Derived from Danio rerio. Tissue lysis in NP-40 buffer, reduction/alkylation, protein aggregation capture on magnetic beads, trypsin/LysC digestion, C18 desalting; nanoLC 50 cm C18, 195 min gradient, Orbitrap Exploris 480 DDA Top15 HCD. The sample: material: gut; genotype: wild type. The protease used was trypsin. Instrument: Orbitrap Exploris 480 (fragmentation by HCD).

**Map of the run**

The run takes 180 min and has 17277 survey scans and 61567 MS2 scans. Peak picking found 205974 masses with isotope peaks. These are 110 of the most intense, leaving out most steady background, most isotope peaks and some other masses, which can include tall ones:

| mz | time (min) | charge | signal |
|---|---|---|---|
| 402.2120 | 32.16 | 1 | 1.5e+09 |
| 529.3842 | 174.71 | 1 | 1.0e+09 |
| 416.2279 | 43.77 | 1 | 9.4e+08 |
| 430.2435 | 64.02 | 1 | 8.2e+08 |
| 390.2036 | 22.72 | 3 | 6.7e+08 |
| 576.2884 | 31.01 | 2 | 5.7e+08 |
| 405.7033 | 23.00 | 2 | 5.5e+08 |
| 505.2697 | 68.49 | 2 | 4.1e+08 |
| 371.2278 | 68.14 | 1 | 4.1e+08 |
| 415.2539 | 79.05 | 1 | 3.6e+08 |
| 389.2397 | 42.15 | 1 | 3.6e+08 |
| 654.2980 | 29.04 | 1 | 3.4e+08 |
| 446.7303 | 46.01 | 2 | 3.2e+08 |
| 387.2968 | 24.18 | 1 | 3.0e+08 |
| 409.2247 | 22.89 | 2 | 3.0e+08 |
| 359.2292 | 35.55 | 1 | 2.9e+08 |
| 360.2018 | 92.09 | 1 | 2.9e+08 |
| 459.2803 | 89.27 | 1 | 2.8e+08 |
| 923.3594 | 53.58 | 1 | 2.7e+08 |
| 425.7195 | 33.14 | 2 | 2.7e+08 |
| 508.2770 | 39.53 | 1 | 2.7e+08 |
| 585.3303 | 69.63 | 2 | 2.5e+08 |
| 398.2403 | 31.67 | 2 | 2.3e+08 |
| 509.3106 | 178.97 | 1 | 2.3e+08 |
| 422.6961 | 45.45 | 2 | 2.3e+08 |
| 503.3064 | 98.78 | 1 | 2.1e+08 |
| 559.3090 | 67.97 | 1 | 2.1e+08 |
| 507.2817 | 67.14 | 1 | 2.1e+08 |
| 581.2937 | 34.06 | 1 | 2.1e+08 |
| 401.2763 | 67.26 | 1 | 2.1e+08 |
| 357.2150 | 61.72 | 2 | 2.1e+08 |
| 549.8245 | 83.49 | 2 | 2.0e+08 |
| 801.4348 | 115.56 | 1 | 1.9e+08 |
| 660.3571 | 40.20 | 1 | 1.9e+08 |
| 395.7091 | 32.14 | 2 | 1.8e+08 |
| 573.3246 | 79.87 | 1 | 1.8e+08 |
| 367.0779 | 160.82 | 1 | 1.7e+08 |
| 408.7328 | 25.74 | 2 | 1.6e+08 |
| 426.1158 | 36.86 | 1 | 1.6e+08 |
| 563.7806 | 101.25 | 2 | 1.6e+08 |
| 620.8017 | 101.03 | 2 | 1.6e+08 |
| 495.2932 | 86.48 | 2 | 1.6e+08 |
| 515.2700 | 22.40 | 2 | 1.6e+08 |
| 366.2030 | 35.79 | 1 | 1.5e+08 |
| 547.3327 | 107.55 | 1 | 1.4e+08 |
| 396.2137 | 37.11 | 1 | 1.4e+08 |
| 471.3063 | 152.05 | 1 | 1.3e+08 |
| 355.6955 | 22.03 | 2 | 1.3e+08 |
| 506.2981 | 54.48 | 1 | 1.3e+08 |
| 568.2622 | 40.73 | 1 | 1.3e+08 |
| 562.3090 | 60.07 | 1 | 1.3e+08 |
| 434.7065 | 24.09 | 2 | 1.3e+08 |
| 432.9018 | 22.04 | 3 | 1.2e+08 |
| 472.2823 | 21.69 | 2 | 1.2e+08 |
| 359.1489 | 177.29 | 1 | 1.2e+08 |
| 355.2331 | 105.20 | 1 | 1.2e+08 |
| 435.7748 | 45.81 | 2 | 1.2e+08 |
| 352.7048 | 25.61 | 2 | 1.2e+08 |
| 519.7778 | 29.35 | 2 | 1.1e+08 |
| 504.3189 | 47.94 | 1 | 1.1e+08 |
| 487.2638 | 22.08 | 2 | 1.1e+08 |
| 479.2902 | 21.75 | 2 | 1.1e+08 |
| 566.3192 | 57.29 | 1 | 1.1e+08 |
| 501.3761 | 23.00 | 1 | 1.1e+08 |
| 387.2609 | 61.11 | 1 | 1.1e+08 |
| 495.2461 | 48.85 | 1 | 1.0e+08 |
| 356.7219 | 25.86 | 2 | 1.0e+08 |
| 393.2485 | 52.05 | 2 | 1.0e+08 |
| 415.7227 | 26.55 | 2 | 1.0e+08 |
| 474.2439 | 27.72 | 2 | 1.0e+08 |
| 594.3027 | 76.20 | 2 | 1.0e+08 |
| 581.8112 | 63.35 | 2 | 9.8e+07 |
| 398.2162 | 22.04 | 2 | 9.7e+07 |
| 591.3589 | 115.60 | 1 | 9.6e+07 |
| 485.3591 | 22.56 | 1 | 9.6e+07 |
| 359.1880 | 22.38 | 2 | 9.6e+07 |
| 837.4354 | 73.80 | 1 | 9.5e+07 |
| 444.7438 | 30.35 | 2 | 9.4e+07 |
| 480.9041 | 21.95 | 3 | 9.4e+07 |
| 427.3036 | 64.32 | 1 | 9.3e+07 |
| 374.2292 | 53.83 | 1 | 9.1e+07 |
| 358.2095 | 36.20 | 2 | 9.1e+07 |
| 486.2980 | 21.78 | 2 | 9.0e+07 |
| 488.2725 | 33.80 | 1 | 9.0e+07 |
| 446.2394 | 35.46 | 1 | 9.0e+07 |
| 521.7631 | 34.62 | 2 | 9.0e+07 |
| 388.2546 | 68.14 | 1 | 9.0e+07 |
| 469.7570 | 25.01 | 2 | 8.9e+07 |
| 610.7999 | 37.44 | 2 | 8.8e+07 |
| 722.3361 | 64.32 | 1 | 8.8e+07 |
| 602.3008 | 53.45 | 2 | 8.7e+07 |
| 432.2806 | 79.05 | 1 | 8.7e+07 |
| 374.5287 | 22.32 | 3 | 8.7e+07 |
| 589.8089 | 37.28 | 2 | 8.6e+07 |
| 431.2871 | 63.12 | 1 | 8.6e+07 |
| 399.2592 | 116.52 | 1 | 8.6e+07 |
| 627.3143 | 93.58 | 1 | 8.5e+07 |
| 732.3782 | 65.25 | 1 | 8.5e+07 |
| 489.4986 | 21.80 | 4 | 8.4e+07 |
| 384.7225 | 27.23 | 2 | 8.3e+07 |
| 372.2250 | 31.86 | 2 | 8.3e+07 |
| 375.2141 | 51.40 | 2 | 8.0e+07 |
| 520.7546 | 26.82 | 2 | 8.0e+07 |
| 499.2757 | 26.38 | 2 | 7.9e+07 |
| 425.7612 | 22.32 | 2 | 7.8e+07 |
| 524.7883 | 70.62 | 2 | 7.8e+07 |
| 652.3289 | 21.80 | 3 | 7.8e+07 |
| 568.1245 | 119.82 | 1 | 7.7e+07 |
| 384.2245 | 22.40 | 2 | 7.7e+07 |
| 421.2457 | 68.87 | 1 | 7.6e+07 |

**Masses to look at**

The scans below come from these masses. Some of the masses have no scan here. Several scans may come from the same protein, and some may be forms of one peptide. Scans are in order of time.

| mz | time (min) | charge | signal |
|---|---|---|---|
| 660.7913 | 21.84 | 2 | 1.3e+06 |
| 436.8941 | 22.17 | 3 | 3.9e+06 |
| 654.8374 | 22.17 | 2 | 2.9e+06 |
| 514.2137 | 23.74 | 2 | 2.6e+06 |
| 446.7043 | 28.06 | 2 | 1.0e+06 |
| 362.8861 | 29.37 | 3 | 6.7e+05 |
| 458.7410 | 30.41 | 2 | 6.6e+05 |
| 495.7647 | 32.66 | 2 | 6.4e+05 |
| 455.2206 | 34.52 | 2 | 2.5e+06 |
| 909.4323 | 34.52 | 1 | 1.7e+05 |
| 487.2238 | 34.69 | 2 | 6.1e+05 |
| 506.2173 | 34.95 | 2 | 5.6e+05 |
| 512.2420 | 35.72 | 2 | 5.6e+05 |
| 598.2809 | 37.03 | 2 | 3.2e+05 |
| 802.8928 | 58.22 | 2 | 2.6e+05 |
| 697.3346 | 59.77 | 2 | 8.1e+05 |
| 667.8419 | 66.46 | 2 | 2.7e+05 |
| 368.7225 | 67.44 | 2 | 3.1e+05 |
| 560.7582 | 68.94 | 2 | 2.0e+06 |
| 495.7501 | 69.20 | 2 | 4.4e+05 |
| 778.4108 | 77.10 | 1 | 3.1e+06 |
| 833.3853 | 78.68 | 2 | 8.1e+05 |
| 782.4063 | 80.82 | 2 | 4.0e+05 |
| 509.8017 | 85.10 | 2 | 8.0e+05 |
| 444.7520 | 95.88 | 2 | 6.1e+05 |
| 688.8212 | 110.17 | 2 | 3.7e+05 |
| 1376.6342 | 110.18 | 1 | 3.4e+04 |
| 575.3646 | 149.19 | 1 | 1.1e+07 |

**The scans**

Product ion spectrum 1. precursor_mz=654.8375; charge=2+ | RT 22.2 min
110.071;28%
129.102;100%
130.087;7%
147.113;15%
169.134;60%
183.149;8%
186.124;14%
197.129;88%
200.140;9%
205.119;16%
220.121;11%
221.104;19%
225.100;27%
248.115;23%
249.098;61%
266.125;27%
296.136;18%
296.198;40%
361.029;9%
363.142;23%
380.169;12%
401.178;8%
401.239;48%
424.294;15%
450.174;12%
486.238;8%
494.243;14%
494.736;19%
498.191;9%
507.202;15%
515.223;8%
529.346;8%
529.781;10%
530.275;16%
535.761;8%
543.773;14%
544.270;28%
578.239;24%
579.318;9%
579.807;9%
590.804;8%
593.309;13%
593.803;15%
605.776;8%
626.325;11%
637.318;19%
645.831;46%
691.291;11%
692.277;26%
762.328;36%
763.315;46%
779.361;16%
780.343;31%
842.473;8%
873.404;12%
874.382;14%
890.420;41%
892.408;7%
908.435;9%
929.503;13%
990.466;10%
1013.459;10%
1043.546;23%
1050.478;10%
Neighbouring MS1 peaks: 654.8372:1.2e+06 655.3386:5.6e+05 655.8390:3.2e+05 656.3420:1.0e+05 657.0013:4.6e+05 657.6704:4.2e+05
Explained peaks:
* 205.119 = y2 +VS
* 401.239 = y4 +PV
* 842.473 = y9
* 929.503 = y10 +S
* 1043.546 = y11 +N
* 590.804 = y12 2+ +H
* 266.125 = b2 +QH
* 380.169 = b3 +N
* 780.343 = b8
* 908.435 = b9 +K
* 248.115 = b2-H2O
* 249.098 = b2-NH3
* 363.142 = b3-NH3
* 450.174 = b4-NH3
* 578.239 = b6-NH3
* 691.291 = b7-H2O
* 692.277 = b7-NH3
* 762.328 = b8-H2O
* 763.315 = b8-NH3
* 890.420 = b9-H2O
* 494.243 = b10-H2O 2+
* 494.736 = b10-NH3 2+
* 543.773 = b11-H2O 2+
* 544.270 = b11-NH3 2+
* 593.309 = b12-H2O 2+
* 593.803 = b12-NH3 2+
* 645.831 = p-H2O 2+
* 169.134 = int PV-CO
* 197.129 = int PV
* 200.140 = int AK
* 296.198 = int PVV
* 424.294 = int KPVV
* 110.071 = imm. H
Shortlist: {"QHNSGANAKPVVS": "very strong"}

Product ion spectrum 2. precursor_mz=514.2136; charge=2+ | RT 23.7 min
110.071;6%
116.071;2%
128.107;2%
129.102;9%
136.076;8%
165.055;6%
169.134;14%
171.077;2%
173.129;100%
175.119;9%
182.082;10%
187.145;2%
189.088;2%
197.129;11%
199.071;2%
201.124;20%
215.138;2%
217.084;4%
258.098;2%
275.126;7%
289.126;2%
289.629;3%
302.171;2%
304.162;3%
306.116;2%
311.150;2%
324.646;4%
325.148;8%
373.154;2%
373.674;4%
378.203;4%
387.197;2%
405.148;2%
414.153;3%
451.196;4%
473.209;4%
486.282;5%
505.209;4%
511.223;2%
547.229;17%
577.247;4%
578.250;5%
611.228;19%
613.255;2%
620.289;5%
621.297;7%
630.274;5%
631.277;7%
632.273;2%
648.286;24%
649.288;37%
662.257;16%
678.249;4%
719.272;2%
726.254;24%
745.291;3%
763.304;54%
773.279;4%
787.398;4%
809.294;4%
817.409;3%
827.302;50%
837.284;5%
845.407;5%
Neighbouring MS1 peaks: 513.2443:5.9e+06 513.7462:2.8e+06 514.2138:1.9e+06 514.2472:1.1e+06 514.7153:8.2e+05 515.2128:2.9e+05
Explained peaks:
* 175.119 = y1 +R
* 304.162 = y2 +E
* 451.196 = y3 +M(+15.99)
* 611.228 = y4 +C(+57.02)
* 306.116 = y4 2+
* 726.254 = y5 +D
* 827.302 = y6 +T
* 414.153 = y6 2+
* 201.124 = b2 +SL
* 302.171 = b3 +T
* 387.197 = y3-CH4SO
* 547.229 = y4-CH4SO
* 662.257 = y5-CH4SO
* 763.304 = y6-CH4SO
* 809.294 = y6-H2O
* 405.148 = y6-H2O 2+
* 173.129 = a2
* 505.209 = p-H2O 2+
* 187.145 = int LT-CO
* 189.088 = int TD-CO
* 197.129 = int LT-H2O
* 199.071 = int TD-H2O
* 215.138 = int LT
* 217.084 = int TD
Shortlist: {"SLTDC(+57.02)M(+15.99)ER": "very strong"}

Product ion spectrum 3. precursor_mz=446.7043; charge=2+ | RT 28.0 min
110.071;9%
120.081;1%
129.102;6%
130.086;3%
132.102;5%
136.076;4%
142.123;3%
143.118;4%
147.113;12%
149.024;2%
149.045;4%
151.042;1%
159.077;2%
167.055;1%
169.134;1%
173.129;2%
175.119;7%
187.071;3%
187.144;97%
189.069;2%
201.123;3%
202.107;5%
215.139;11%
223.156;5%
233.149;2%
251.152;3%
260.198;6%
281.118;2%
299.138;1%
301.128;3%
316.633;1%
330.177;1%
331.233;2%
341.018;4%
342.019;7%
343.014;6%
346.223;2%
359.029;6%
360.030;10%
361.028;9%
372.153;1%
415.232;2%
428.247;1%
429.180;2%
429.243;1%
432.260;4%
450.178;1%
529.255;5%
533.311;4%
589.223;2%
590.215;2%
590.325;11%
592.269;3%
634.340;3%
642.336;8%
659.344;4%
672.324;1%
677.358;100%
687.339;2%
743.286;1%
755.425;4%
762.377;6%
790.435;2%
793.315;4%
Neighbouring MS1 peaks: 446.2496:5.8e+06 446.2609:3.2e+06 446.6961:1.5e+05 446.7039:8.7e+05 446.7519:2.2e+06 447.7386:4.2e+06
Explained peaks:
* 132.102 = y1 +I
* 233.149 = y2 +T
* 592.269 = y5 +QC(+57.02)A
* 301.128 = b2 +YH
* 429.180 = b3 +Q
* 589.223 = b4 +C(+57.02)
* 215.139 = y2-H2O
* 743.286 = b6-H2O
* 372.153 = b6-H2O 2+
* 110.071 = imm. H
* 136.076 = imm. Y
Shortlist: {"YHQC(+57.02)ATI": "moderate"}

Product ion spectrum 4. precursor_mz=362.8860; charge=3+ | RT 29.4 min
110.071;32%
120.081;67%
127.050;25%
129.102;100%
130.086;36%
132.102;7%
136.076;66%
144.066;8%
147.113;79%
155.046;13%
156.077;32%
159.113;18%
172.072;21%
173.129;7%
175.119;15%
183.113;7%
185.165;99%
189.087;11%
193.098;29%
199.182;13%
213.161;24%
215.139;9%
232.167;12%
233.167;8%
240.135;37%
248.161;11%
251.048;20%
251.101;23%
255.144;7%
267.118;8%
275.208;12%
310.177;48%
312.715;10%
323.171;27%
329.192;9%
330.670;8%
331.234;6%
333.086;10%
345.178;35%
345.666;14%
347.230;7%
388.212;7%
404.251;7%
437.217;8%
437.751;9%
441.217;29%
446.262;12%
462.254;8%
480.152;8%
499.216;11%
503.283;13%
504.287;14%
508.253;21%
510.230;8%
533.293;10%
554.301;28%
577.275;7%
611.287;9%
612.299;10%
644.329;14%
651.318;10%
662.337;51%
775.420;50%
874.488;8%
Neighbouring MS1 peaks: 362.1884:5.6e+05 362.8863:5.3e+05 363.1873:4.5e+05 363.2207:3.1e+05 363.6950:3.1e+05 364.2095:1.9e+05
Explained peaks:
* 147.113 = y1 +K
* 275.208 = y2 +K
* 404.251 = y3 +E
* 533.293 = y4 +E
* 662.337 = y5 +E
* 775.420 = y6 +I
* 388.212 = y6 2+
* 874.488 = y7 +V
* 437.751 = y7 2+
* 213.161 = b2 +VI
* 129.102 = y1-H2O
* 130.086 = y1-NH3
* 644.329 = y5-H2O
* 462.254 = b8-NH3 2+
* 185.165 = a2
Shortlist: {"VIVIEEEKK": "very strong"}

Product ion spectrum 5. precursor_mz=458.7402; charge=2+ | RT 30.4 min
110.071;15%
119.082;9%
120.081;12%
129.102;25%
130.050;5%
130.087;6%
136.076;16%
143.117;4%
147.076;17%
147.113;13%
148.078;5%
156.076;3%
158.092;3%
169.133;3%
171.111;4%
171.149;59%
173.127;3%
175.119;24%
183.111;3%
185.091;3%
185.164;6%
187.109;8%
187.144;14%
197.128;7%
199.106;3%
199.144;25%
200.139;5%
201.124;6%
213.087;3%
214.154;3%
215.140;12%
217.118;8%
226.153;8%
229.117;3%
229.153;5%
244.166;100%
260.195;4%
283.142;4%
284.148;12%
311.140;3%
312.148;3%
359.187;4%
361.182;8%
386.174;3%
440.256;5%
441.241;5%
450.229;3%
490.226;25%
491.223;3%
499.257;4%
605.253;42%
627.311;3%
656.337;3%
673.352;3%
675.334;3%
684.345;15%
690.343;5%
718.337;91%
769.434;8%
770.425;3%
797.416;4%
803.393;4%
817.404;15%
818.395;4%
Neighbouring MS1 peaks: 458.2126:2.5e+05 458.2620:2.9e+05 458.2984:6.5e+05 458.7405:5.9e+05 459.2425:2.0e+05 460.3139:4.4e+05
Explained peaks:
* 175.119 = y1 +R
* 361.182 = y3 +AD
* 490.226 = y4 +E
* 605.253 = y5 +D
* 718.337 = y6 +I
* 817.404 = y7 +V
* 199.144 = b2 +VV
* 158.092 = y1-NH3
* 171.149 = a2
* 450.229 = p-NH3 2+
* 201.124 = int ID-CO
* 229.117 = int ID
Shortlist: {"VVIDEADR": "strong"}

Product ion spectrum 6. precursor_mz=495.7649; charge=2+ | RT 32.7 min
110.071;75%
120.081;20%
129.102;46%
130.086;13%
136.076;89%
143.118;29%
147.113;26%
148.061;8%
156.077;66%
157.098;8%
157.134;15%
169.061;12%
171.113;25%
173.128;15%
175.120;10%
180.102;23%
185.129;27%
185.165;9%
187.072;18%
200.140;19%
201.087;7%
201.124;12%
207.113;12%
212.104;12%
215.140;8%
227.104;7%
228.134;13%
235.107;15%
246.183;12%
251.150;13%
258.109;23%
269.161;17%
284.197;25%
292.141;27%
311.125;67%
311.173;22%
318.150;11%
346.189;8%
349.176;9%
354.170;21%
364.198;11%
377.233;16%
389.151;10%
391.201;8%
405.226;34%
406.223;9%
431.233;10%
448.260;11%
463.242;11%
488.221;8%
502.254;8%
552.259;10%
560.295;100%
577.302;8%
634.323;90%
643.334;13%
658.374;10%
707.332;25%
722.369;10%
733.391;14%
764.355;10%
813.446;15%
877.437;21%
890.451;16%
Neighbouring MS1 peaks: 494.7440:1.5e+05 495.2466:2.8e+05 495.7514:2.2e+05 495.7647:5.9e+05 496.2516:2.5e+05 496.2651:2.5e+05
Explained peaks:
* 156.077 = y1 +H
* 269.161 = y2 +I
* 406.223 = y3 +H
* 463.242 = y4 +G
* 560.295 = y5 +P
* 707.332 = y6 +M(+15.99)
* 354.170 = y6 2+
* 877.437 = y8 +GI
* 171.113 = b2 +IG
* 284.197 = b3 +I
* 431.233 = b4 +M(+15.99)
* 722.369 = b7 +PGH
* 251.150 = y2-H2O
* 643.334 = y6-CH4SO
* 143.118 = a2
* 292.141 = int PGH
* 318.150 = int GIM(+15.99)
* 405.226 = int PGHI
* 110.071 = imm. H
Shortlist: {"IGIM(+15.99)PGHIH": "very strong"}

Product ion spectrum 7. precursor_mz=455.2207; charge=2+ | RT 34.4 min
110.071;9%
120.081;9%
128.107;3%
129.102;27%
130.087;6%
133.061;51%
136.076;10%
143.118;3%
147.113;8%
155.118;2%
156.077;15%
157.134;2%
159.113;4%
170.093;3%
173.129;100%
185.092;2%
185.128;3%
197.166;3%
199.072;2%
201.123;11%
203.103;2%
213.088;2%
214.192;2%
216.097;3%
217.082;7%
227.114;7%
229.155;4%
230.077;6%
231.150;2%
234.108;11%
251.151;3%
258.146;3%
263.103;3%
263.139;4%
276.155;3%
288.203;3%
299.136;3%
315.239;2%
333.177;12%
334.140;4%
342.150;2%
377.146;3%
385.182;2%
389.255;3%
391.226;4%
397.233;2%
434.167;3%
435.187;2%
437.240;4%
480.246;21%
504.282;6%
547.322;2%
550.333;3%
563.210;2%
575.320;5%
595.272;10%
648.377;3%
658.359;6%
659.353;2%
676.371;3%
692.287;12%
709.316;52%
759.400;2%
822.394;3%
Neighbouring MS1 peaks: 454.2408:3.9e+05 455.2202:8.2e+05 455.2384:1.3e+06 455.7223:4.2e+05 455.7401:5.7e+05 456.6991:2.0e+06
Explained peaks:
* 147.113 = y1 +K
* 276.155 = y2 +E
* 333.177 = y3 +G
* 480.246 = y4 +F
* 595.272 = y5 +D
* 709.316 = y6 +N
* 822.394 = y7 +L
* 201.123 = b2 +SL
* 129.102 = y1-H2O
* 130.087 = y1-NH3
* 258.146 = y2-H2O
* 692.287 = y6-NH3
* 173.129 = a2
* 230.077 = int ND
* 263.103 = int DF
* 334.140 = int FGE
* 377.146 = int NDF
* 434.167 = int NDFG
* 120.081 = imm. F
Shortlist: {"SLNDFGEK": "very strong"}

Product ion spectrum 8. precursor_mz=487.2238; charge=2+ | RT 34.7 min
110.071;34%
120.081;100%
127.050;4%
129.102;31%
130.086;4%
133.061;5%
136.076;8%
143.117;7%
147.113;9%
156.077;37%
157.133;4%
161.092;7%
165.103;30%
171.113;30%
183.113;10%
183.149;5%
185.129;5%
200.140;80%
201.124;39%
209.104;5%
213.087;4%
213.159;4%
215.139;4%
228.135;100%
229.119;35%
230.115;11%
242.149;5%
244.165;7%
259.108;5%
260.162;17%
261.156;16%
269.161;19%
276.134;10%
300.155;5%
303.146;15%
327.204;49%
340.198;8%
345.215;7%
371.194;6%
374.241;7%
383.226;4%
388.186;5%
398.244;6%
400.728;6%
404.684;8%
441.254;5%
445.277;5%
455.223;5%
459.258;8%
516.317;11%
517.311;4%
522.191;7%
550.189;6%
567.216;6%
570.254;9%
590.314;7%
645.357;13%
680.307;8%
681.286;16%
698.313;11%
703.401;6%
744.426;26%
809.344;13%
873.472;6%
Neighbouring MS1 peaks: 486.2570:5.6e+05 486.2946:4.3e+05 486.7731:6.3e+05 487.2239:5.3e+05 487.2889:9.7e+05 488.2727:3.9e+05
Explained peaks:
* 269.161 = y2 +HI
* 340.198 = y3 +A
* 455.223 = y4 +D
* 570.254 = y5 +D
* 698.313 = y6 +Q
* 276.134 = b2 +FQ
* 680.307 = y6-H2O
* 681.286 = y6-NH3
* 809.344 = y7-NH3
* 404.684 = y7-H2O 2+
* 259.108 = b2-NH3
* 110.071 = imm. H
* 120.081 = imm. F
Shortlist: {"FQQDDAHI": "strong"}

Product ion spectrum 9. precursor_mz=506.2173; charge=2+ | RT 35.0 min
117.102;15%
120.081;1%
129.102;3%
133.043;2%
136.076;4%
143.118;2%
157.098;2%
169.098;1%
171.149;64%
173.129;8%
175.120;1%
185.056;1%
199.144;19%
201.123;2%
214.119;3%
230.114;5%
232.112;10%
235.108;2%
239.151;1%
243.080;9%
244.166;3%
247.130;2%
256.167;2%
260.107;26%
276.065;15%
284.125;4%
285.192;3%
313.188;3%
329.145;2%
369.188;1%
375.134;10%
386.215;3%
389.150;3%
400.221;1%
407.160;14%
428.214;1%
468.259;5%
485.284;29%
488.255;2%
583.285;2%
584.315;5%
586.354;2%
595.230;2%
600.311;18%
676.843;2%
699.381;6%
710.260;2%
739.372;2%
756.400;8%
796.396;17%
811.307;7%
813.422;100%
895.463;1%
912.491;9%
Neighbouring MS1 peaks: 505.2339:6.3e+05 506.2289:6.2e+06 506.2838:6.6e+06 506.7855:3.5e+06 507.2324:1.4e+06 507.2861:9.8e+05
Against scan 2, the neutral mass is about 15.99 Da lighter. Recurring here: that scan's b2 and y1. Shifted by that mass: scan 2's y4 to 595.230, y5 to 710.260, y6 to 811.307.
Explained peaks:
* 175.120 = y1 +R
* 595.230 = y4 +C(+57.02)ME
* 710.260 = y5 +D
* 811.307 = y6 +T
* 201.123 = b2 +SL
* 173.129 = a2
* 133.043 = imm. C(cam)
Shortlist: {"SLTDC(+57.02)MER": "strong"}

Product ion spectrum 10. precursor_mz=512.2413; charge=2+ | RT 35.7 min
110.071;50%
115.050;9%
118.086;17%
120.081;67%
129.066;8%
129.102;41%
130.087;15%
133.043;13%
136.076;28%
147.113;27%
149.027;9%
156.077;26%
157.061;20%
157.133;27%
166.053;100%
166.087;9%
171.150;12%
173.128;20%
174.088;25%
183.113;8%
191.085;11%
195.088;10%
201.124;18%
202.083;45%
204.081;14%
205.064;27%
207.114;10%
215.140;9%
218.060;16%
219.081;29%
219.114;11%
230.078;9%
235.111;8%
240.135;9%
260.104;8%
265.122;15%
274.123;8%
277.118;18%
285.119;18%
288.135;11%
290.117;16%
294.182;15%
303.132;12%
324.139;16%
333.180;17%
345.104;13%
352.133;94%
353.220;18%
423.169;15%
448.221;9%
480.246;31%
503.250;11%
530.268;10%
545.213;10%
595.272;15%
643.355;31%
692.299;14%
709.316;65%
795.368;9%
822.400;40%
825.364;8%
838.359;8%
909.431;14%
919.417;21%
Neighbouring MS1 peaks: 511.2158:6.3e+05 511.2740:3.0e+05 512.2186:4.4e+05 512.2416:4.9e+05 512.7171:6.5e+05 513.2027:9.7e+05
Relative to scan 7, this peptide measures about 114.04 Da heavier. The peaks in common include that scan's y1, y3, y4, y5, y6 and y7.
Explained peaks:
* 147.113 = y1 +K
* 333.180 = y3 +GE
* 480.246 = y4 +F
* 595.272 = y5 +D
* 709.316 = y6 +N
* 822.400 = y7 +L
* 909.431 = y8 +S
* 202.083 = b2 +NS
* 129.102 = y1-H2O
* 130.087 = y1-NH3
* 174.088 = a2
* 120.081 = imm. F
Shortlist: {"NSLNDFGEK": "very strong"}

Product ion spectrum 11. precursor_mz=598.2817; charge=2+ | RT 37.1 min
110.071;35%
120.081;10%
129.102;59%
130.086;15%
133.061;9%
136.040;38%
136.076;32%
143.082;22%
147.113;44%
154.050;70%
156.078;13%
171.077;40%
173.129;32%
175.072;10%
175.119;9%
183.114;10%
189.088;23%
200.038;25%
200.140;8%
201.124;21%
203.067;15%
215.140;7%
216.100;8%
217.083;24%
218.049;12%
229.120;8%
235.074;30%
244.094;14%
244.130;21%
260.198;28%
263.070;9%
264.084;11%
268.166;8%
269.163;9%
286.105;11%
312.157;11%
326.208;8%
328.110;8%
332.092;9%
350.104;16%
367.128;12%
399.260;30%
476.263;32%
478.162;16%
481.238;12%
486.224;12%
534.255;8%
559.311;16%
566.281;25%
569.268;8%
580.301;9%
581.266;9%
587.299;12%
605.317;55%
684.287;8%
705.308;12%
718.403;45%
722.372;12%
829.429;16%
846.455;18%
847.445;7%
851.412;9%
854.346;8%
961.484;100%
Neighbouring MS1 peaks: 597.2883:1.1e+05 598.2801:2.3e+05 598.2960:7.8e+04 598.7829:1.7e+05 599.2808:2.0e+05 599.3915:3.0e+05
Explained peaks:
* 147.113 = y1 +K
* 260.198 = y2 +I
* 476.263 = y4 +SE
* 605.317 = y5 +E
* 718.403 = y6 +I
* 846.455 = y7 +Q
* 961.484 = y8 +D
* 481.238 = y8 2+
* 235.074 = b2 +SM(+15.99)
* 350.104 = b3 +D
* 478.162 = b4 +Q
* 129.102 = y1-H2O
* 130.086 = y1-NH3
* 587.299 = y5-H2O
* 829.429 = y7-NH3
* 171.077 = b2-CH4SO
* 286.105 = b3-CH4SO
* 332.092 = b3-H2O
* 566.281 = p-CH4SO 2+
Shortlist: {"SM(+15.99)DQIESEIK": "very strong"}

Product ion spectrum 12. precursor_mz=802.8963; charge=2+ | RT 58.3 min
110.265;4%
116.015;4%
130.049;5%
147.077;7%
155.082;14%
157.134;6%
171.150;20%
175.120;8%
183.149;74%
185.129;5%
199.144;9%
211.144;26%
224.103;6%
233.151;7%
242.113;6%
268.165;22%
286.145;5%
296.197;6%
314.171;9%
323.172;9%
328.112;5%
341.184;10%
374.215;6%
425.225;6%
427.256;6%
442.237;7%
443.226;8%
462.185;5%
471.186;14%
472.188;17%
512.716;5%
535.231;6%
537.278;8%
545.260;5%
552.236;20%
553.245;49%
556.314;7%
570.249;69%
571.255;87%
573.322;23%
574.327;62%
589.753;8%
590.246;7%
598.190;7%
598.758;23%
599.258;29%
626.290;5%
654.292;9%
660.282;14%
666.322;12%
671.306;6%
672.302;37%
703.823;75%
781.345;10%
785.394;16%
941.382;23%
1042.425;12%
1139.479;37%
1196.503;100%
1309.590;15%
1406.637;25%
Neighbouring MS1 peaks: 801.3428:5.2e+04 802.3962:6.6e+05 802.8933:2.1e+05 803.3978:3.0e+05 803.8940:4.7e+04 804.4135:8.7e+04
Explained peaks:
* 175.120 = y1 +R
* 374.215 = y3 +AQ
* 537.278 = y4 +Y
* 666.322 = y5 +E
* 781.345 = y6 +D
* 941.382 = y7 +C(+57.02)
* 471.186 = y7 2+
* 1042.425 = y8 +T
* 1139.479 = y9 +P
* 570.249 = y9 2+
* 1196.503 = y10 +G
* 598.758 = y10 2+
* 1309.590 = y11 +I
* 1406.637 = y12 +P
* 703.823 = y12 2+
* 199.144 = b2 +VV
* 296.197 = b3 +P
* 462.185 = y7-H2O 2+
* 512.716 = y8-H2O 2+
* 589.753 = y10-H2O 2+
* 590.246 = y10-NH3 2+
* 171.150 = a2
* 155.082 = int GP
* 183.149 = int PI-CO
* 211.144 = int PI
* 268.165 = int PIG
* 599.258 = y10 2+ isotope
Shortlist: {"VVPIGPTC(+57.02)DEYAQR": "very strong"}

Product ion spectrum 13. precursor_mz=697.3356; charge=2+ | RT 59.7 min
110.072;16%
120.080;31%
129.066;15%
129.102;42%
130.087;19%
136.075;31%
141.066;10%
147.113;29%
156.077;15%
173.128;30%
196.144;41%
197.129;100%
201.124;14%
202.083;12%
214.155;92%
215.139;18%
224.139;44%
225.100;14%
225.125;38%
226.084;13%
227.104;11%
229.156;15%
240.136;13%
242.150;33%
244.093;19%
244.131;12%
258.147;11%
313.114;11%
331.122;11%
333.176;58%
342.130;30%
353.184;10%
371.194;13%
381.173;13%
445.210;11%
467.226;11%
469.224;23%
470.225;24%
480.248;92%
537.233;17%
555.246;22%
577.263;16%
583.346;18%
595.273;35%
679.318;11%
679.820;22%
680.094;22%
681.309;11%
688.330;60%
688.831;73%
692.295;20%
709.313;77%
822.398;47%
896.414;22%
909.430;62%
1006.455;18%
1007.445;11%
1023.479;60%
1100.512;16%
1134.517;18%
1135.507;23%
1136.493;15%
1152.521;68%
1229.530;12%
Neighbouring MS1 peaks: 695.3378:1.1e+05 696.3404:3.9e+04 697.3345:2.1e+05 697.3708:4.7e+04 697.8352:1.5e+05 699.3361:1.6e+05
Against scan 10, the neutral mass is about 370.19 Da heavier. The peaks in common include that scan's y1, y3, y4, y5, y6, y7 and y8.
Explained peaks:
* 147.113 = y1 +K
* 333.176 = y3 +GE
* 480.248 = y4 +F
* 595.273 = y5 +D
* 709.313 = y6 +N
* 822.398 = y7 +L
* 909.430 = y8 +S
* 1023.479 = y9 +N
* 1152.521 = y10 +E
* 242.150 = b2 +QL
* 371.194 = b3 +E
* 129.102 = y1-H2O
* 130.087 = y1-NH3
* 258.147 = y2-H2O
* 577.263 = y5-H2O
* 692.295 = y6-NH3
* 1006.455 = y9-NH3
* 1134.517 = y10-H2O
* 224.139 = b2-H2O
* 225.125 = b2-NH3
* 353.184 = b3-H2O
* 467.226 = b4-H2O
* 555.246 = b5-NH3
* 896.414 = b8-H2O
* 1100.512 = b10-H2O
* 1229.530 = b11-H2O
* 214.155 = a2
* 688.330 = p-H2O 2+
* 173.128 = int SL-CO
* 201.124 = int SL
* 202.083 = int NS
* 226.084 = int EN-H2O
* 244.093 = int EN
* 313.114 = int ENS-H2O
* 331.122 = int ENS
* 120.080 = imm. F
* 688.831 = p-H2O 2+ isotope
Shortlist: {"QLENSLNDFGEK": "very strong"}

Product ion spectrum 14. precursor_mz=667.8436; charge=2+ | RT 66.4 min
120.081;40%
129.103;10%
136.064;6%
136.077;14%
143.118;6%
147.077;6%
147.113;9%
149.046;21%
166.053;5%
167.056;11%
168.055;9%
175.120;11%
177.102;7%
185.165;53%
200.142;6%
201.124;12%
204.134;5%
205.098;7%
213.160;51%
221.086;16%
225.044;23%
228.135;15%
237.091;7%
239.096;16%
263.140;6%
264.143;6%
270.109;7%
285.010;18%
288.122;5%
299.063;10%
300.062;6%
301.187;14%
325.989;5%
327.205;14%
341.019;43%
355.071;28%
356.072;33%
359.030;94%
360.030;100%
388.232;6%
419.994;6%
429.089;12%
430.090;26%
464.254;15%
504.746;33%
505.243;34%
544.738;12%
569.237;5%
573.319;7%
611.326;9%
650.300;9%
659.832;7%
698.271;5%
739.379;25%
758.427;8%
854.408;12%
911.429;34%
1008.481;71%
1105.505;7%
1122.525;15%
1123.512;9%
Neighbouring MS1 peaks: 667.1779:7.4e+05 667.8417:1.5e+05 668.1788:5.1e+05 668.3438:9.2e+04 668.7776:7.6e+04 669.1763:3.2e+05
Explained peaks:
* 147.113 = y1 +K
* 301.187 = y3 +GP
* 464.254 = y4 +Y
* 611.326 = y5 +F
* 739.379 = y7 +GA
* 854.408 = y8 +D
* 911.429 = y9 +G
* 1008.481 = y10 +P
* 504.746 = y10 2+
* 1122.525 = y11 +N
* 213.160 = b2 +VL
* 327.205 = b3 +N
* 129.103 = y1-H2O
* 1105.505 = y11-NH3
* 185.165 = a2
* 270.109 = int PGD
* 120.081 = imm. F
* 136.077 = imm. Y
* 505.243 = y10 2+ isotope
Shortlist: {"VLNPGDGAFYGPK": "very strong"}

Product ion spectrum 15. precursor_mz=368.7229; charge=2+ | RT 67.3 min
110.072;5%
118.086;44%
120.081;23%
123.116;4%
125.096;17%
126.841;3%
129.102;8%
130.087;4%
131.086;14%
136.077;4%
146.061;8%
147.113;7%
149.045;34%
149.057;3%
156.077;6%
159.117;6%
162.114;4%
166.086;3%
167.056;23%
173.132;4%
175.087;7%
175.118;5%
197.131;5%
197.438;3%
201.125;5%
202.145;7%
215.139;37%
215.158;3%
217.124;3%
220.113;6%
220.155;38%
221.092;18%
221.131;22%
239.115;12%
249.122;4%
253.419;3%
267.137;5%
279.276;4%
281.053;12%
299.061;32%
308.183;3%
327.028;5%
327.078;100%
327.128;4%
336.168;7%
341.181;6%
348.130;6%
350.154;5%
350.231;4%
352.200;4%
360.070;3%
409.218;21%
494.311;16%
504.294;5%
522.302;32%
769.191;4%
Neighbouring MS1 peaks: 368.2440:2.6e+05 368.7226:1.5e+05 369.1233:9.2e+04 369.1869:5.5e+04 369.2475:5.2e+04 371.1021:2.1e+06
Explained peaks:
* 118.086 = y1 +V
* 215.139 = y2 +P
* 239.115 = b2 +TH
* 352.200 = b3 +L
* 409.218 = b4 +G
* 522.302 = b5 +L
* 504.294 = b5-H2O
* 494.311 = a5
* 110.072 = imm. H
Shortlist: {"THLGLPV": "very strong"}

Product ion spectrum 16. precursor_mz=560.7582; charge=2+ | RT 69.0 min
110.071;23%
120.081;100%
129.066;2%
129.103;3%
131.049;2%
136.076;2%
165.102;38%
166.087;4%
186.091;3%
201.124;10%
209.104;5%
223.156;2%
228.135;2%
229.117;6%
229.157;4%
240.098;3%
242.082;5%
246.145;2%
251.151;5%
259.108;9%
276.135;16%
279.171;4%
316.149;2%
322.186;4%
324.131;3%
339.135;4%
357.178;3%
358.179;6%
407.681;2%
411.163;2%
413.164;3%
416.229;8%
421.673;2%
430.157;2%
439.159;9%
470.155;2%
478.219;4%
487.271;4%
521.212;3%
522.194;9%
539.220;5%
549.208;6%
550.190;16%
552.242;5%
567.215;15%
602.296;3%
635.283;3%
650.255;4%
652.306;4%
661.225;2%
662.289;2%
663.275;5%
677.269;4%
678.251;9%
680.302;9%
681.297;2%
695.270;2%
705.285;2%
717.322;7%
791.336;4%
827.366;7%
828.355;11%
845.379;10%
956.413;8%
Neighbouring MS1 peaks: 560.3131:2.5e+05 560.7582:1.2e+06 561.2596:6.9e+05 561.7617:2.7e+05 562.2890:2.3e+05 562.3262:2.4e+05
Compared with scan 8, this peptide measures about 147.07 Da heavier. Recurring here: that scan's b2. Moved by the same mass: scan 8's y2 to 416.229 (y3 here), y3 to 487.271 (y4 here), y4 to 602.296 (y5 here), y5 to 717.322 (y6 here), y6 to 845.379 (y7 here).
Explained peaks:
* 166.087 = y1 +F
* 279.171 = y2 +I
* 416.229 = y3 +H
* 487.271 = y4 +A
* 602.296 = y5 +D
* 717.322 = y6 +D
* 845.379 = y7 +Q
* 276.135 = b2 +FQ
* 705.285 = b6
* 421.673 = b7 2+ +H
* 478.219 = b8 2+ +I
* 827.366 = y7-H2O
* 828.355 = y7-NH3
* 956.413 = y8-NH3
* 259.108 = b2-NH3
* 413.164 = b7-NH3 2+
* 552.242 = p-NH3 2+
* 209.104 = int AH
* 223.156 = int HI-CO
* 251.151 = int HI
* 322.186 = int AHI
* 324.131 = int DAH
* 430.157 = int QDDA
* 439.159 = int DDAH
* 110.071 = imm. H
* 120.081 = imm. F
Shortlist: {"FQQDDAHIF": "very strong"}

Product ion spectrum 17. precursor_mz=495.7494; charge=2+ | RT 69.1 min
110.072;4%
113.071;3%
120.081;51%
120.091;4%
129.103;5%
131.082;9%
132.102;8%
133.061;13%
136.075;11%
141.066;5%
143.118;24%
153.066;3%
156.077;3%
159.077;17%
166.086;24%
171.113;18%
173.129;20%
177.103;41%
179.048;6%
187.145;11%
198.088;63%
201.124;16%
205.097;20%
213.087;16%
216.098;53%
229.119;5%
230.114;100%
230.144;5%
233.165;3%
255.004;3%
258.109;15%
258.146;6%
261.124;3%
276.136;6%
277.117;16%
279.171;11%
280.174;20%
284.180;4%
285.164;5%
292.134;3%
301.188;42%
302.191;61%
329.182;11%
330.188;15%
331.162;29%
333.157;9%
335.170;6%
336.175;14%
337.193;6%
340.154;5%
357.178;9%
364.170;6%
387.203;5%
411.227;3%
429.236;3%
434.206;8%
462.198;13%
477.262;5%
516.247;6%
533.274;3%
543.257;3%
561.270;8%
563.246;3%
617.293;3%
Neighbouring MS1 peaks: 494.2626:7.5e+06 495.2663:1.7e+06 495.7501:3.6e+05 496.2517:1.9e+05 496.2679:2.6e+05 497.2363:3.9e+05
Explained peaks:
* 133.061 = y1 +N
* 230.114 = y2 +P
* 331.162 = y3 +T
* 205.097 = b2 +GF
* 333.157 = b3 +Q
* 462.198 = b4 +E
* 561.270 = b5 +V
* 213.087 = y2-NH3
* 543.257 = b5-H2O
* 177.103 = a2
* 434.206 = a4
* 533.274 = a5
* 357.178 = int QEV
* 429.236 = int EVVT
* 120.081 = imm. F
Shortlist: {"GFQEVVTPN": "very strong"}

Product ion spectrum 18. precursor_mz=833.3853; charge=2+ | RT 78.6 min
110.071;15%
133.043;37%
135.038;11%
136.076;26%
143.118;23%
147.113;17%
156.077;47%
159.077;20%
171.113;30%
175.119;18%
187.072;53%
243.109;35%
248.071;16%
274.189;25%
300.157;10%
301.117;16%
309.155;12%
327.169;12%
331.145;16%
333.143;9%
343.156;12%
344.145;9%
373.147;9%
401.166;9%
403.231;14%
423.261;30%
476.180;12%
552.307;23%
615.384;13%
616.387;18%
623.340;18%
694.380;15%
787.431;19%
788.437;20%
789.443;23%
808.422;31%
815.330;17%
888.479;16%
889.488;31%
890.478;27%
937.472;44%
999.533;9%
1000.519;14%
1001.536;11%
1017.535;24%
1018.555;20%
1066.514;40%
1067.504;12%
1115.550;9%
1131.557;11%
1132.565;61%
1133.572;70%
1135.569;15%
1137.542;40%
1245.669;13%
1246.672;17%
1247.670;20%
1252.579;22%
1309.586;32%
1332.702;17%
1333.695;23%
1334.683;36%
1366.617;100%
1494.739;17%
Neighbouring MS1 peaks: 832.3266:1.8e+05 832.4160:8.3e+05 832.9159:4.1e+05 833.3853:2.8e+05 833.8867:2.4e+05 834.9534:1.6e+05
Explained peaks:
* 147.113 = y1 +K
* 423.261 = y3 +YL
* 552.307 = y4 +E
* 623.340 = y5 +A
* 694.380 = y6 +A
* 808.422 = y7 +N
* 937.472 = y8 +E
* 1066.514 = y9 +E
* 1137.542 = y10 +A
* 1252.579 = y11 +D
* 1309.586 = y12 +G
* 1366.617 = y13 +G
* 187.072 = b2 +GE
* 300.157 = b3 +I
* 159.077 = a2
* 301.117 = int GGDA
* 136.076 = imm. Y
Shortlist: {"GEIGGDAEENAAEYLK": "very strong"}

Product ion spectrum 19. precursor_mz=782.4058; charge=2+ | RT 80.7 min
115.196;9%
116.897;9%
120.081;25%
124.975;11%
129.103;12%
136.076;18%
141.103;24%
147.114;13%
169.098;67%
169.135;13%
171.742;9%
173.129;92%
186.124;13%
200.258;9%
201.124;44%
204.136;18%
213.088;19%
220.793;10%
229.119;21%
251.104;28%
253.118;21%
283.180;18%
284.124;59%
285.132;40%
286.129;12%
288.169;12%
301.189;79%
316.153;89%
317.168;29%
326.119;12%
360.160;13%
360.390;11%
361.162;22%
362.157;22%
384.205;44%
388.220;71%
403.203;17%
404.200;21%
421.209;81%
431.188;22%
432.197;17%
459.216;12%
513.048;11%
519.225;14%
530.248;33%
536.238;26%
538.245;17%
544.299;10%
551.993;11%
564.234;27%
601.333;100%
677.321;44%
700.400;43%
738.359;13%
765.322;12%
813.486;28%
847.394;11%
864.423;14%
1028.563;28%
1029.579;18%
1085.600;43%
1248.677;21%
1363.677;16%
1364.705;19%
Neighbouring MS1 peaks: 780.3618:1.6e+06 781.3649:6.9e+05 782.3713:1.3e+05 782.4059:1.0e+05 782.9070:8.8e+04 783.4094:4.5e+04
Explained peaks:
* 147.114 = y1 +K
* 204.136 = y2 +G
* 301.189 = y3 +P
* 388.220 = y4 +S
* 601.333 = y7 +GGV
* 700.400 = y8 +V
* 813.486 = y9 +L
* 1028.563 = y11 +SQ
* 1085.600 = y12 +G
* 1248.677 = y13 +Y
* 1363.677 = y14 +D
* 201.124 = b2 +SL
* 316.153 = b3 +D
* 536.238 = b5 +YG
* 864.423 = b8 +SQL
* 129.103 = y1-H2O
* 186.124 = y2-H2O
* 283.180 = y3-H2O
* 847.394 = b8-NH3
* 173.129 = a2
* 229.119 = int LD
* 136.076 = imm. Y
Shortlist: {"SLDYGSQLVGGVSPGK": "very strong"}

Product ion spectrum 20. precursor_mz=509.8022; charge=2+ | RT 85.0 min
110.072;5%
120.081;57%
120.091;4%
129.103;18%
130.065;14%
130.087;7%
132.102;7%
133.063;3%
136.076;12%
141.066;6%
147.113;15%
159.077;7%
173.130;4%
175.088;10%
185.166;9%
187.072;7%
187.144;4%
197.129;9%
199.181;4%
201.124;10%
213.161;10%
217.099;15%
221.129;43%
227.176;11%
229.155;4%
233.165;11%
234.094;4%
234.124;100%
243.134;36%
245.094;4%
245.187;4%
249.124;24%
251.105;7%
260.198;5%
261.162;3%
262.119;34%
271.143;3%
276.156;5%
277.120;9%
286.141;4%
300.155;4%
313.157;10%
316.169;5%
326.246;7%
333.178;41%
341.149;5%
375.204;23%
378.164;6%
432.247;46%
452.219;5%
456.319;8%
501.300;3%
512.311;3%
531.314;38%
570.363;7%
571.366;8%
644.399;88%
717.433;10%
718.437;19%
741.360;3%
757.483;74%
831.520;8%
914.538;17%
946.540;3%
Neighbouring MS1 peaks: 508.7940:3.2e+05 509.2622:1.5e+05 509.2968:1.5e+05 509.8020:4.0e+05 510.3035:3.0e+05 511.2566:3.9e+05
Explained peaks:
* 147.113 = y1 +K
* 276.156 = y2 +E
* 333.178 = y3 +G
* 432.247 = y4 +V
* 531.314 = y5 +V
* 644.399 = y6 +L
* 757.483 = y7 +I
* 262.119 = b2 +NF
* 375.204 = b3 +I
* 129.103 = y1-H2O
* 130.087 = y1-NH3
* 245.094 = b2-NH3
* 234.124 = a2
* 159.077 = int GE-CO
* 185.166 = int LV-CO
* 187.072 = int GE
* 199.181 = int IL-CO
* 213.161 = int LV
* 227.176 = int IL
* 233.165 = int FI-CO
* 261.162 = int FI
* 286.141 = int VGE
* 326.246 = int ILV
* 120.081 = imm. F
Shortlist: {"NFILVVGEK": "very strong"}

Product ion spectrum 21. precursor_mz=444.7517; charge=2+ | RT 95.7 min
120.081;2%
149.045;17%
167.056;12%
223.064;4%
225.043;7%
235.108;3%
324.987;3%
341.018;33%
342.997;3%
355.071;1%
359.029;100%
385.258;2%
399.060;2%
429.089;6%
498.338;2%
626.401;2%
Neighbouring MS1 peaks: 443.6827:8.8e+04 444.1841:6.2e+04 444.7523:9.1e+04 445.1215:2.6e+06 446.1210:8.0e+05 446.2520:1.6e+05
Explained peaks:
* 385.258 = y3 +PIR
* 498.338 = y4 +L
* 626.401 = y5 +Q
* 235.108 = a2
* 120.081 = imm. F
Shortlist: {"DFQLPIR": "moderate"}

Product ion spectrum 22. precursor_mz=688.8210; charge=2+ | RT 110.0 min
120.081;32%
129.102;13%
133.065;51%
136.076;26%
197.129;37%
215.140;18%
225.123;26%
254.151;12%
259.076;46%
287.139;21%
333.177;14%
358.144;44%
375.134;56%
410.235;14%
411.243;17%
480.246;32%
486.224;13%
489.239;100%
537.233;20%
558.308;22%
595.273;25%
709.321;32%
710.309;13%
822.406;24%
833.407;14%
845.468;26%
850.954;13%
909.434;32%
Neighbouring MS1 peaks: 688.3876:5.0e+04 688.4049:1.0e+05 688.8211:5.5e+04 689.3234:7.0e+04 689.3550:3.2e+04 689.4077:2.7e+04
Relative to scan 13, this peptide measures about 17.03 Da lighter. Recurring here: scan 13's y3, y4, y5, y6, y7 and y8. Moved by the same mass: scan 13's b2 to 225.123.
Explained peaks:
* 333.177 = y3 +GEK
* 480.246 = y4 +F
* 595.273 = y5 +D
* 709.321 = y6 +N
* 822.406 = y7 +L
* 909.434 = y8 +S
* 225.123 = b2 +(-17.03)-QL
* 129.102 = y1-H2O
* 537.233 = b5-H2O
* 197.129 = a2
* 120.081 = imm. F
Shortlist: {"(-17.03)-QLENSLNDFGEK": "very strong"}

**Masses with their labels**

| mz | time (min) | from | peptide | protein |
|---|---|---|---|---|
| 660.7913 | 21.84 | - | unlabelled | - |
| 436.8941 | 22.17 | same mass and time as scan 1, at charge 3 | QHNSGANAKPVVS | suclg1 |
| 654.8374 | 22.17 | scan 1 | QHNSGANAKPVVS | suclg1 |
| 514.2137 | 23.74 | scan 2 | SLTDC(+57.02)M(+15.99)ER | tars1 |
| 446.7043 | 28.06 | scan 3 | YHQC(+57.02)ATI (uncertain) | tars1, if the peptide is right |
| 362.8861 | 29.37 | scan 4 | VIVIEEEKK | ddx46 |
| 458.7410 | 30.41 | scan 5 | VVIDEADR | ddx46 |
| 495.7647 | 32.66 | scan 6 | IGIM(+15.99)PGHIH | suclg1 |
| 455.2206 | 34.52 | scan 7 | SLNDFGEK | tars1 |
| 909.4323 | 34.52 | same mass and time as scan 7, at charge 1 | SLNDFGEK | tars1 |
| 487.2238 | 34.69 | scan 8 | FQQDDAHI | tars1 |
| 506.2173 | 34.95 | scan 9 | SLTDC(+57.02)MER | tars1 |
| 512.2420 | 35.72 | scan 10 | NSLNDFGEK | tars1 |
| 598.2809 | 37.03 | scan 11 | SM(+15.99)DQIESEIK | tars1 |
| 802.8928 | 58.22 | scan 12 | VVPIGPTC(+57.02)DEYAQR | tars1 |
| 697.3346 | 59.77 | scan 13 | QLENSLNDFGEK | tars1 |
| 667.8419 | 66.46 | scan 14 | VLNPGDGAFYGPK | tars1 |
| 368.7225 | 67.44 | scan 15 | THLGLPV | suclg1 |
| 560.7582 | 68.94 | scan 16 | FQQDDAHIF | tars1 |
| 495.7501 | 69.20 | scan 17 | GFQEVVTPN | tars1 |
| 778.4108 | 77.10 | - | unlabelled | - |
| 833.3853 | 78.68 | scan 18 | GEIGGDAEENAAEYLK | suclg1 |
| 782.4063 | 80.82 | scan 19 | SLDYGSQLVGGVSPGK | suclg1 |
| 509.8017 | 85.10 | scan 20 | NFILVVGEK | tars1 |
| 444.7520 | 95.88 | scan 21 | DFQLPIR (uncertain) | tars1, if the peptide is right |
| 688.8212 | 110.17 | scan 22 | (-17.03)-QLENSLNDFGEK | tars1 |
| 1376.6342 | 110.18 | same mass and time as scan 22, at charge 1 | (-17.03)-QLENSLNDFGEK | tars1 |
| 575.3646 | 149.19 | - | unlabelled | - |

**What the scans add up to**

- Scans 1, 6, 15, 18 and 19: 5 peptides of Succinate--CoA ligase [ADP/GDP-forming] subunit alpha, mitochondrial (suclg1, Q66I58). These scans cover residues 53-68, 72-78, 161-169 and 234-262 of its 324 residues.
- Scans 2, 7, 8, 9, 10, 11, 12, 13, 14, 16, 17, 20 and 22: 11 peptides of threonine--tRNA ligase (tars1, A8KC60). These scans cover residues 363-371, 453-461, 463-472, 513-524, 526-538, 618-631, 666-674 and 695-702 of its 718 residues. Scans 3 and 21 may belong here too.
- Scans 4 and 5: 2 peptides of Probable ATP-dependent RNA helicase DDX46 (ddx46, Q4TVV3). These scans cover residues 494-501 and 565-573 of its 1018 residues.